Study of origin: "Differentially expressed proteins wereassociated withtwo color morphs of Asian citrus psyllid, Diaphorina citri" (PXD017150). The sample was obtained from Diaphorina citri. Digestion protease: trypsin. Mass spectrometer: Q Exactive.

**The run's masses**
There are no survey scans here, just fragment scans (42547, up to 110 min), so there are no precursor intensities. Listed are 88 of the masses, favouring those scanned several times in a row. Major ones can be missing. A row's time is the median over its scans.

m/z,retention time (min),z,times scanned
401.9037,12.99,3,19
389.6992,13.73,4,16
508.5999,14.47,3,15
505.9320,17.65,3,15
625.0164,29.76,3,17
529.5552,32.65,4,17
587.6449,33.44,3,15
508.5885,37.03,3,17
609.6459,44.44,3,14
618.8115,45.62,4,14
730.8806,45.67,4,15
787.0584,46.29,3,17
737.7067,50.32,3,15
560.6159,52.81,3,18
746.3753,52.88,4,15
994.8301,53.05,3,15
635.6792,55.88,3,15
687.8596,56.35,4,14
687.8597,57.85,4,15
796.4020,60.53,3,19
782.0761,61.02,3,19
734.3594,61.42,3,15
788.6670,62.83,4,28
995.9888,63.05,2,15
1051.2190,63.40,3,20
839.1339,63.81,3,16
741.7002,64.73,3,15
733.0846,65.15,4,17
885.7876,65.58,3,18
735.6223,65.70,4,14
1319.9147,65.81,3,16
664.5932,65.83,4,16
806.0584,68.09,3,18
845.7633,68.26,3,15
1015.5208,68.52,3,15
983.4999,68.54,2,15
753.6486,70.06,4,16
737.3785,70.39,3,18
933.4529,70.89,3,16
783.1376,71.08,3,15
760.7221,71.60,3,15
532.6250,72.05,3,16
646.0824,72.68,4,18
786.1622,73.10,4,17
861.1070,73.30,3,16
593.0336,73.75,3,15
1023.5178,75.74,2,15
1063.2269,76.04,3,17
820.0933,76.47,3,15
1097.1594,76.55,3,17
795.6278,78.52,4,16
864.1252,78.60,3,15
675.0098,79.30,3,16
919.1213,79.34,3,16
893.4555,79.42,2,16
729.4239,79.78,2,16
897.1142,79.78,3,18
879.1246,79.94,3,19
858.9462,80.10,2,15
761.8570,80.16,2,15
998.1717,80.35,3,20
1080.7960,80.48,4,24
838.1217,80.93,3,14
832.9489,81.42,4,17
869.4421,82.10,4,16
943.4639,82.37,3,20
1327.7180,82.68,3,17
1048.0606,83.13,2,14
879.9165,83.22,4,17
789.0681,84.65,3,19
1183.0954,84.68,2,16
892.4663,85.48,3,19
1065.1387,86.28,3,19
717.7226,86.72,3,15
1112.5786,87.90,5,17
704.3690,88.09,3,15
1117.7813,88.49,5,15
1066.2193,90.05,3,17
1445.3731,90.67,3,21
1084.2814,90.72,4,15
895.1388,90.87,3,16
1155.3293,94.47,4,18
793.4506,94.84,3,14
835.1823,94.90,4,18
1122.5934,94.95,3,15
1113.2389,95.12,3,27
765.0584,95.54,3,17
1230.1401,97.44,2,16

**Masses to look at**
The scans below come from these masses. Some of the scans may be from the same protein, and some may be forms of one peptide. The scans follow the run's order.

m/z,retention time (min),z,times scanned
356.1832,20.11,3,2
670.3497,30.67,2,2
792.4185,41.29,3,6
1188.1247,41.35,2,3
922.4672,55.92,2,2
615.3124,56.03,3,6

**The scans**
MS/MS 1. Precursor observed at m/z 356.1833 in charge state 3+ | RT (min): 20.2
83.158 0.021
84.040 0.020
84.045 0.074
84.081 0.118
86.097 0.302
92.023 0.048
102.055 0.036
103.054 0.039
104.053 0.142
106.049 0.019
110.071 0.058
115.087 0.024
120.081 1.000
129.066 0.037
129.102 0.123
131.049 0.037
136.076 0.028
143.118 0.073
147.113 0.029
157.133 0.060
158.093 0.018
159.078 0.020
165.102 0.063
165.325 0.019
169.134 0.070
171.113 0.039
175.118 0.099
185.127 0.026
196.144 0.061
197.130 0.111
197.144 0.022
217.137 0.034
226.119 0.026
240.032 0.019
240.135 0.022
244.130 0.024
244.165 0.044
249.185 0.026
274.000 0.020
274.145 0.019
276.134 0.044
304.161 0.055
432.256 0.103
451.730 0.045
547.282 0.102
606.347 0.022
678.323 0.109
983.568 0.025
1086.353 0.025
Suggested sequence: FQIMDKER
How sure: 0.99
Competing matches: nothing close
Annotation: 84.045 (immonium E-H2O) | 84.081 (immonium K-NH3) | 86.097 (immonium L/I) | 102.055 (immonium E) | 104.053 (immonium M) | 120.081 (immonium F) | 158.093 (y1-NH3) | 175.118 (y1) | 244.130 (DK internal) | 274.145 (y4++) | 276.134 (b2) | 304.161 (y2) | 432.256 (y3) | 547.282 (y4) | 678.323 (y5)

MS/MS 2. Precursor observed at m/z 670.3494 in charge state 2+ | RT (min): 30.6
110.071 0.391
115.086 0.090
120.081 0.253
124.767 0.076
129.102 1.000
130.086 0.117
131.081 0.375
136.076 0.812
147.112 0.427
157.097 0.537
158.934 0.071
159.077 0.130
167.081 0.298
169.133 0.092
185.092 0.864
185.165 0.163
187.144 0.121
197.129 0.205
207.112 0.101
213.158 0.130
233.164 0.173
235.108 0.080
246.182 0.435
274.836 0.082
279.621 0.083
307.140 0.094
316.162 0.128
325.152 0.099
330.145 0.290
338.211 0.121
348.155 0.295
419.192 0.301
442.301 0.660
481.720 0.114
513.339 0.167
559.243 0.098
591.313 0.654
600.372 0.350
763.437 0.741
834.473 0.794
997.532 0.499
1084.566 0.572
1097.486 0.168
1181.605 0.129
Suggested sequence: SAPSYAYSAPVVK
How sure: 0.99
Competing matches: nothing close
Annotation: 129.102 (y1-H2O) | 130.086 (y1-NH3) | 131.081 (a2) | 136.076 (immonium Y) | 147.112 (y1) | 157.097 (PS-CO internal) | 159.077 (b2) | 167.081 (PS-H2O internal) | 169.133 (PV-CO internal) | 185.092 (PS internal) | 197.129 (PV internal) | 207.112 (YA-CO internal) | 235.108 (YA internal) | 246.182 (y2) | 325.152 (b4-H2O) | 330.145 (PSY-H2O internal) | 348.155 (PSY internal) | 419.192 (APSY internal) | 442.301 (y4) | 513.339 (y5) | 591.313 (y11++) | 600.372 (y6) | 763.437 (y7) | 834.473 (y8) | 997.532 (y9) | 1084.566 (y10) | 1181.605 (y11)

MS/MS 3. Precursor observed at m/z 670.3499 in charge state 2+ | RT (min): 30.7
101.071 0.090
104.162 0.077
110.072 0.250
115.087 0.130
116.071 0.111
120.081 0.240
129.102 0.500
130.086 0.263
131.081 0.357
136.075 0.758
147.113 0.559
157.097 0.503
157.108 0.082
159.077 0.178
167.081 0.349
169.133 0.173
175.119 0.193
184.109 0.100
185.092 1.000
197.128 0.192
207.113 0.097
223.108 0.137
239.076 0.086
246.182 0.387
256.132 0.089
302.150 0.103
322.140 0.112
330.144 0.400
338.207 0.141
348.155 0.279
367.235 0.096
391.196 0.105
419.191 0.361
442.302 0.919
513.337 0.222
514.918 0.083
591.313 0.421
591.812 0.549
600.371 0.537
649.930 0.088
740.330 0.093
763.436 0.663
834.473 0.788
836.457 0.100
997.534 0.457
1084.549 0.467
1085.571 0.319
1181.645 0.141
Same precursor as scan 2 and at about the same time. The peaks in common include that scan's y2, y4, y5, y6, y7, y8, y9 and y11++.
Suggested sequence: SAPSYAYSAPVVK
How sure: 0.99
Competing matches: nothing close
Annotation: 129.102 (y1-H2O) | 130.086 (y1-NH3) | 131.081 (a2) | 136.075 (immonium Y) | 147.113 (y1) | 157.097 (PS-CO internal) | 159.077 (b2) | 167.081 (PS-H2O internal) | 169.133 (PV-CO internal) | 185.092 (PS internal) | 197.128 (PV internal) | 246.182 (y2) | 256.132 (b3) | 322.140 (SYA internal) | 330.144 (PSY-H2O internal) | 348.155 (PSY internal) | 367.235 (APVV internal) | 419.191 (APSY internal) | 442.302 (y4) | 513.337 (y5) | 591.313 (y11++) | 591.812 (y11++ isotope) | 600.371 (y6) | 740.330 (b7) | 763.436 (y7) | 834.473 (y8) | 997.534 (y9)

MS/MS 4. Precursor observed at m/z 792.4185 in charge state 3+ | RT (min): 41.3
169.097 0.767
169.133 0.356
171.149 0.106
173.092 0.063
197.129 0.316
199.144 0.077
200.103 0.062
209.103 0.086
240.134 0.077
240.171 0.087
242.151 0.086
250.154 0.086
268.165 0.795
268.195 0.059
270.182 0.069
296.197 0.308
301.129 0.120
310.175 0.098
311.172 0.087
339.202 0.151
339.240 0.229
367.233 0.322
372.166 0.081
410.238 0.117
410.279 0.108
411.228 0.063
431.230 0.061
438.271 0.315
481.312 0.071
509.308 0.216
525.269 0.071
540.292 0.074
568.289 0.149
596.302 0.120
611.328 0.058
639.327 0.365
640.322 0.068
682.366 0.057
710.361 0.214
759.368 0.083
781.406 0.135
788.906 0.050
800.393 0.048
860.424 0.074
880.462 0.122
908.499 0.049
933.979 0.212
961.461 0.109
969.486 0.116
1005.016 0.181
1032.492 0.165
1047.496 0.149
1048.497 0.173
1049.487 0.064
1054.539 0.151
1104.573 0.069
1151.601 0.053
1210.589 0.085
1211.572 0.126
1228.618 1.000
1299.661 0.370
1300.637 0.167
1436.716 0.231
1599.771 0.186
Suggested sequence: APVVAAPAVYHAPVATTYANTYK
How sure: 0.99
Competing matches: nothing close
Annotation: 169.097 (b2) | 169.133 (PV-CO internal) | 171.149 (VV-CO internal) | 173.092 (AT internal) | 197.129 (PV internal) | 199.144 (VV internal) | 209.103 (HA internal) | 240.134 (AAP internal) | 240.171 (a3) | 242.151 (VAA internal) | 250.154 (b3-H2O) | 268.165 (b3) | 270.182 (VVA internal) | 296.197 (PVV internal) | 301.129 (YH internal) | 310.175 (y2) | 311.172 (AAPA internal) | 339.202 (VAAP internal) | 339.240 (a4) | 367.233 (b4) | 372.166 (YHA internal) | 410.279 (a5) | 411.228 (y3) | 431.230 (PAVY internal) | 438.271 (b5) | 481.312 (a6) | 509.308 (b6) | 525.269 (y4) | 568.289 (PAVYH internal) | 596.302 (y5) | 639.327 (PAVYHA internal) | 759.368 (y6) | 800.393 (y14++) | 860.424 (y7) | 933.979 (y17++) | 961.461 (y8) | 969.486 (y18++) | 1005.016 (y19++) | 1032.492 (y9) | 1054.539 (y20++) | 1228.618 (y11) | 1299.661 (y12) | 1436.716 (y13) | 1599.771 (y14)

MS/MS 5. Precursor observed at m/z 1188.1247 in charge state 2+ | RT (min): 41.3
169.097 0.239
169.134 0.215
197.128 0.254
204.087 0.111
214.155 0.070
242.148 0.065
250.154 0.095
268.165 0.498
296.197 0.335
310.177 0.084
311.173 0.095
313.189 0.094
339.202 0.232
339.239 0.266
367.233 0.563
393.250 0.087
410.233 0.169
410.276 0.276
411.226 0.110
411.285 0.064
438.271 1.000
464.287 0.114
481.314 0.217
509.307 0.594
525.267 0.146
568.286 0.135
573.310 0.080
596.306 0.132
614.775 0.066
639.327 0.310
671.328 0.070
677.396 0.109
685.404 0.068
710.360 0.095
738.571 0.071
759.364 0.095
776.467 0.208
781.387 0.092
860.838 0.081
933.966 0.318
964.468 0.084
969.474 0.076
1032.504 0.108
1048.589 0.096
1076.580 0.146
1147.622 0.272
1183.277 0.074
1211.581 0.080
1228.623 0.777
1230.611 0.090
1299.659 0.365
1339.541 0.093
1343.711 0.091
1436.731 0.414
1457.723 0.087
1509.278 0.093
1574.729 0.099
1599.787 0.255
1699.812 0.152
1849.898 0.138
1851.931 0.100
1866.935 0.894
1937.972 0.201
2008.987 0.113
The same neutral mass as scan 4, in a different charge state and at about the same time. The peaks in common include scan 4's y6, y9, y11, y12, y13, y14, y17++ and y18++.
Suggested sequence: APVVAAPAVYHAPVATTYANTYK
How sure: 0.99
Competing matches: nothing close
Annotation: 169.097 (b2) | 169.134 (PV-CO internal) | 197.128 (PV internal) | 242.148 (VAA internal) | 250.154 (b3-H2O) | 268.165 (b3) | 296.197 (PVV internal) | 310.177 (y2) | 311.173 (AAPA internal) | 339.202 (VAAP internal) | 339.239 (a4) | 367.233 (b4) | 410.276 (a5) | 411.226 (y3) | 438.271 (b5) | 481.314 (a6) | 509.307 (b6) | 525.267 (y4) | 568.286 (PAVYH internal) | 596.306 (y5) | 639.327 (PAVYHA internal) | 677.396 (b8) | 710.360 (y13-NH3++) | 759.364 (y6) | 776.467 (b9) | 933.966 (y17++) | 969.474 (y18++) | 1032.504 (y9) | 1048.589 (a11) | 1076.580 (b11) | 1147.622 (b12) | 1211.581 (y11-NH3) | 1228.623 (y11) | 1299.659 (y12) | 1436.731 (y13) | 1599.787 (y14) | 1849.898 (y17-NH3) | 1866.935 (y17) | 1937.972 (y18) | 2008.987 (y19)

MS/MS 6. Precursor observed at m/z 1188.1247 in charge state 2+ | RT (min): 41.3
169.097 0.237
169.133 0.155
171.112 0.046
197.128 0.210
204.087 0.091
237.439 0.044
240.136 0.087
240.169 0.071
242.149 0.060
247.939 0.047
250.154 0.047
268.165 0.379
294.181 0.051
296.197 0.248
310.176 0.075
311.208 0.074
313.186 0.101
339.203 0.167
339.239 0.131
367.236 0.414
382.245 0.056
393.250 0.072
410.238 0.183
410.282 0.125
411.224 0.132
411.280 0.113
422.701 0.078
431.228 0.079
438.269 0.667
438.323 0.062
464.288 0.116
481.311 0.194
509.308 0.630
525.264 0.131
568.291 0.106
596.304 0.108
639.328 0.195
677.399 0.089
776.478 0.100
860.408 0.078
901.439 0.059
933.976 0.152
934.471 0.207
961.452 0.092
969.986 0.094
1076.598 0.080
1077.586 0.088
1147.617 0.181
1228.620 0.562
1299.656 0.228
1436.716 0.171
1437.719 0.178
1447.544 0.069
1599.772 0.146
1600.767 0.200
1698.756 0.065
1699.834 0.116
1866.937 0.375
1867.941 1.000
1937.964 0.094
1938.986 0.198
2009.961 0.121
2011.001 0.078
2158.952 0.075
The same precursor as scan 5 and at about the same time. Shared peaks include that scan's y5, y11, y12, y13, y14, y17, y17++ and y18.
Suggested sequence: APVVAAPAVYHAPVATTYANTYK
How sure: 0.99
Competing matches: nothing close
Annotation: 169.097 (b2) | 169.133 (PV-CO internal) | 171.112 (VA internal) | 197.128 (PV internal) | 240.136 (AAP internal) | 240.169 (a3) | 242.149 (VAA internal) | 250.154 (b3-H2O) | 268.165 (b3) | 296.197 (PVV internal) | 310.176 (y2) | 339.203 (VAAP internal) | 339.239 (a4) | 367.236 (b4) | 411.224 (y3) | 431.228 (PAVY internal) | 438.269 (b5) | 481.311 (a6) | 509.308 (b6) | 525.264 (y4) | 568.291 (PAVYH internal) | 596.304 (y5) | 639.328 (PAVYHA internal) | 677.399 (b8) | 776.478 (b9) | 860.408 (y7) | 933.976 (y17++) | 934.471 (y17++ isotope) | 961.452 (y8) | 1076.598 (b11) | 1147.617 (b12) | 1228.620 (y11) | 1299.656 (y12) | 1436.716 (y13) | 1437.719 (y13 isotope) | 1599.772 (y14) | 1600.767 (y14 isotope) | 1866.937 (y17) | 1937.964 (y18)

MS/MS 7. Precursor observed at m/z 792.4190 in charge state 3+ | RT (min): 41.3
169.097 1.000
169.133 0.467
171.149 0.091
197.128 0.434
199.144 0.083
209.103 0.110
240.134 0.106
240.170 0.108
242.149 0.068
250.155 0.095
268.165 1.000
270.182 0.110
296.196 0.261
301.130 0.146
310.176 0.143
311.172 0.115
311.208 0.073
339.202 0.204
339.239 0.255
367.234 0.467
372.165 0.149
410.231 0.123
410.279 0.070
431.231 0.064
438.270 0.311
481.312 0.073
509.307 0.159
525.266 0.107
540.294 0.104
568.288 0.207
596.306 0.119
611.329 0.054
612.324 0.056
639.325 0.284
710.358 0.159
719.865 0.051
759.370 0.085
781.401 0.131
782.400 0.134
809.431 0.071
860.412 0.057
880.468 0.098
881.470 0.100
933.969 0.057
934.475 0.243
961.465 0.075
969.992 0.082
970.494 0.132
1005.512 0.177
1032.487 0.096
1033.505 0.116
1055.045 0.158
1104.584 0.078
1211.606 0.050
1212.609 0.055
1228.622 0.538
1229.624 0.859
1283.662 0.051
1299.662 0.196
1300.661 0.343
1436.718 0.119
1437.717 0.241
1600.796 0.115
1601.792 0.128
Same neutral mass as scan 5, in a different charge state and at about the same time. Shared peaks include that scan's y4, y5, y6, y9, y11, y12, y13 and y17++.
Suggested sequence: APVVAAPAVYHAPVATTYANTYK
How sure: 0.99
Competing matches: nothing close
Annotation: 169.097 (b2) | 169.133 (PV-CO internal) | 171.149 (VV-CO internal) | 197.128 (PV internal) | 199.144 (VV internal) | 209.103 (HA internal) | 240.134 (AAP internal) | 240.170 (a3) | 242.149 (VAA internal) | 250.155 (b3-H2O) | 268.165 (b3) | 270.182 (VVA internal) | 296.196 (PVV internal) | 301.130 (YH internal) | 310.176 (y2) | 311.172 (AAPA internal) | 339.202 (VAAP internal) | 339.239 (a4) | 367.234 (b4) | 372.165 (YHA internal) | 410.279 (a5) | 431.231 (PAVY internal) | 438.270 (b5) | 481.312 (a6) | 509.307 (b6) | 525.266 (y4) | 568.288 (PAVYH internal) | 596.306 (y5) | 639.325 (PAVYHA internal) | 710.358 (y13-NH3++) | 759.370 (y6) | 860.412 (y7) | 881.470 (b18-H2O++) | 933.969 (y17++) | 961.465 (y8) | 1032.487 (y9) | 1211.606 (y11-NH3) | 1212.609 (y11-NH3 isotope) | 1228.622 (y11) | 1299.662 (y12) | 1436.718 (y13)

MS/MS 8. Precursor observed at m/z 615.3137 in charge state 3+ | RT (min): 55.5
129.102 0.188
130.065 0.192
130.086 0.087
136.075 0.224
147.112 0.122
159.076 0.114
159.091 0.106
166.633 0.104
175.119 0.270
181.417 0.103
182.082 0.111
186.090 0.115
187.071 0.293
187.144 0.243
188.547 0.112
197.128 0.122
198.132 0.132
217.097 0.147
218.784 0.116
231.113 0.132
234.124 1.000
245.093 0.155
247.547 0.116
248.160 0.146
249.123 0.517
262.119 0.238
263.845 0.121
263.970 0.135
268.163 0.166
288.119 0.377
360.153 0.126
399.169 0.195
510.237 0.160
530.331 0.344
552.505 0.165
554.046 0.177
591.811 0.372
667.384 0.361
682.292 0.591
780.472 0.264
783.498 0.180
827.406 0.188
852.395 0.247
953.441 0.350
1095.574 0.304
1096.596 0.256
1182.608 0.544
Suggested sequence: NFGETISGEELHEILR
How sure: 0.90
Competing matches: nothing close
Annotation: 175.119 (y1) | 234.124 (a2) | 245.093 (b2-NH3) | 262.119 (b2) | 288.119 (GET internal) | 530.331 (y4) | 591.811 (y10++) | 667.384 (y5) | 780.472 (y6) | 1095.574 (y9) | 1182.608 (y10)

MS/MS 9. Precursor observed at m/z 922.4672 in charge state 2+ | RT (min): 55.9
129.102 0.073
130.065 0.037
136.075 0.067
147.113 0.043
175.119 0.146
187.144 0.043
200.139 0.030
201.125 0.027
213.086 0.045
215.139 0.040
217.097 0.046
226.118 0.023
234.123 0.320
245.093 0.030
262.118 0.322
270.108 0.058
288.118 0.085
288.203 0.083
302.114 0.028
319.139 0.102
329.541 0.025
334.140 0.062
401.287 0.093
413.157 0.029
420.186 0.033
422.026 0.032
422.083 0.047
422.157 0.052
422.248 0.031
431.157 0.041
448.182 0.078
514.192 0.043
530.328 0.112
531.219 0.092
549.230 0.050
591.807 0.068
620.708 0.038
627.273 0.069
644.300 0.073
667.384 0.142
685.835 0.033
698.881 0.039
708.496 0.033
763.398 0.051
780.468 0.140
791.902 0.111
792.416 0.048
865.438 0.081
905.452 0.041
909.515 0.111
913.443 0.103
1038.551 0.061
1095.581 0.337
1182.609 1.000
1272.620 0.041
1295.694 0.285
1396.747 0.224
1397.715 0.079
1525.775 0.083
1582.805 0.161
The same neutral mass as scan 8, at another charge and at about the same time. The peaks in common include scan 8's b2, y1, y4, y5, y6, y9, y10 and y10++.
Suggested sequence: NFGETISGEELHEILR
How sure: 0.99
Competing matches: nothing close
Annotation: 175.119 (y1) | 187.144 (TI-CO internal) | 201.125 (IS internal) | 215.139 (TI internal) | 234.123 (a2) | 245.093 (b2-NH3) | 262.118 (b2) | 270.108 (GET-H2O internal) | 288.118 (GET internal) | 288.203 (y2) | 302.114 (b3-NH3) | 319.139 (b3) | 334.140 (FGE internal) | 401.287 (y3) | 420.186 (a4) | 431.157 (b4-NH3) | 448.182 (b4) | 530.328 (y4) | 531.219 (b5-H2O) | 549.230 (b5) | 591.807 (y10++) | 644.300 (b6-H2O) | 667.384 (y5) | 698.881 (y12++) | 763.398 (y13++) | 780.468 (y6) | 791.902 (y14++) | 865.438 (y15++) | 909.515 (y7) | 1038.551 (y8) | 1095.581 (y9) | 1182.609 (y10) | 1295.694 (y11) | 1396.747 (y12) | 1525.775 (y13) | 1582.805 (y14)

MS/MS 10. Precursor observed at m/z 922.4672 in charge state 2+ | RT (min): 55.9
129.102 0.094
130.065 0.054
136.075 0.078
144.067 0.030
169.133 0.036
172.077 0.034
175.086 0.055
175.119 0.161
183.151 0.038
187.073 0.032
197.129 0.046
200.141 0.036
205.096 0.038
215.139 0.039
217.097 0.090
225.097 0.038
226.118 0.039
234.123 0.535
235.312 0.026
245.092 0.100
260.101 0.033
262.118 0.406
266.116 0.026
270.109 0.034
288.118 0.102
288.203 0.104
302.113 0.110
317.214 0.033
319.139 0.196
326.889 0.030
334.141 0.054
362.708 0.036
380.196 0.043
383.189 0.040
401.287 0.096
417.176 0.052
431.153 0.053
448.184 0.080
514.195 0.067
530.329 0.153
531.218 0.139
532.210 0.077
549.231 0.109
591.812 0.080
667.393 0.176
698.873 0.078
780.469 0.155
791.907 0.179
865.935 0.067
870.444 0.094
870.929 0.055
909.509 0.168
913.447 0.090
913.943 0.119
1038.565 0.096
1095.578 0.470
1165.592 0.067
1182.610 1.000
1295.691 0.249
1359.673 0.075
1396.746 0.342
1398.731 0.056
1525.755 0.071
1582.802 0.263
Same precursor as scan 9 and at about the same time. Shared peaks include that scan's y9, y10, y10++, y11, y12, y12++, y14 and y14++.
Suggested sequence: NFGETISGEELHEILR
How sure: 0.99
Competing matches: nothing close
Annotation: 175.119 (y1) | 187.073 (GE internal) | 197.129 (TI-H2O internal) | 205.096 (FG internal) | 215.139 (TI internal) | 234.123 (a2) | 245.092 (b2-NH3) | 262.118 (b2) | 270.109 (GET-H2O internal) | 288.118 (GET internal) | 288.203 (y2) | 302.113 (b3-NH3) | 319.139 (b3) | 334.141 (FGE internal) | 401.287 (y3) | 431.153 (b4-NH3) | 448.184 (b4) | 530.329 (y4) | 531.218 (b5-H2O) | 532.210 (b5-NH3) | 549.231 (b5) | 591.812 (y10++) | 667.393 (y5) | 698.873 (y12++) | 780.469 (y6) | 791.907 (y14++) | 909.509 (y7) | 913.447 (precursor-H2O++) | 913.943 (precursor-NH3++) | 1038.565 (y8) | 1095.578 (y9) | 1165.592 (y10-NH3) | 1182.610 (y10) | 1295.691 (y11) | 1396.746 (y12) | 1582.802 (y14)

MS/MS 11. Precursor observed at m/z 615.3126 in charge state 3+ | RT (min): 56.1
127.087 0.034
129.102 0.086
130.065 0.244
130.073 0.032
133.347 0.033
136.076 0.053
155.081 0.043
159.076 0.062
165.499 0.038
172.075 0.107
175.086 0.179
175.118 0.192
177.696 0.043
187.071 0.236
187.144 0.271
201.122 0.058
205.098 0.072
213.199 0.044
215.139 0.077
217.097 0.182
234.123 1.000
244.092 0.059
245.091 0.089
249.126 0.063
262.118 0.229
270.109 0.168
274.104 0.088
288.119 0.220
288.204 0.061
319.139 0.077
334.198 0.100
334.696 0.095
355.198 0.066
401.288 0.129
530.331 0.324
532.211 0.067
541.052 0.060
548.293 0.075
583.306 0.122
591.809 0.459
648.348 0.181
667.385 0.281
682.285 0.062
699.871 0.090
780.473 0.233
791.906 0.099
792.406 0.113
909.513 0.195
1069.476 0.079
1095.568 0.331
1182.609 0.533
The same precursor as scan 8. Shared peaks include that scan's b2, y1, y4, y5, y6, y9, y10 and y10++.
Suggested sequence: NFGETISGEELHEILR
How sure: 0.99
Competing matches: nothing close
Annotation: 159.076 (GE-CO internal) | 175.118 (y1) | 187.071 (GE internal) | 187.144 (TI-CO internal) | 201.122 (IS internal) | 205.098 (FG internal) | 215.139 (TI internal) | 234.123 (a2) | 245.091 (b2-NH3) | 262.118 (b2) | 270.109 (GET-H2O internal) | 274.104 (SGE internal) | 288.119 (GET internal) | 288.204 (y2) | 319.139 (b3) | 334.198 (y5++) | 401.288 (y3) | 530.331 (y4) | 548.293 (y9++) | 591.809 (y10++) | 648.348 (y11++) | 667.385 (y5) | 780.473 (y6) | 791.906 (y14++) | 792.406 (y14++ isotope) | 909.513 (y7) | 1095.568 (y9) | 1182.609 (y10)

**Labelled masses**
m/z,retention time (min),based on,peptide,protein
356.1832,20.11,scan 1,FQIMDKER,Glycerol-3-phosphate dehydrogenase (A0A3Q0IP96)
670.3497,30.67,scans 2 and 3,SAPSYAYSAPVVK,Cuticle protein 12.5-like (A0A1S3D5E8)
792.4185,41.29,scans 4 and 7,APVVAAPAVYHAPVATTYANTYK,Cuticle protein 12.5-like (A0A1S3D5E8)
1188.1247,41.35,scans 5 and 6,APVVAAPAVYHAPVATTYANTYK,Cuticle protein 12.5-like (A0A1S3D5E8)
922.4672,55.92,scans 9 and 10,NFGETISGEELHEILR,Glycerol-3-phosphate dehydrogenase (A0A3Q0IP96)
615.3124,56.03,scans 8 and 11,NFGETISGEELHEILR,Glycerol-3-phosphate dehydrogenase (A0A3Q0IP96)

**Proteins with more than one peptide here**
- Scans 1, 8, 9, 10 and 11: 2 peptides of Glycerol-3-phosphate dehydrogenase (LOC103507480, A0A3Q0IP96). These scans cover residues 426-433 and 448-463 of its 524 residues.
- Scans 2, 3, 4, 5, 6 and 7: 2 peptides of Cuticle protein 12.5-like (LOC103511709, A0A1S3D5E8). These scans cover residues 74-96 and 112-124 of its 155 residues.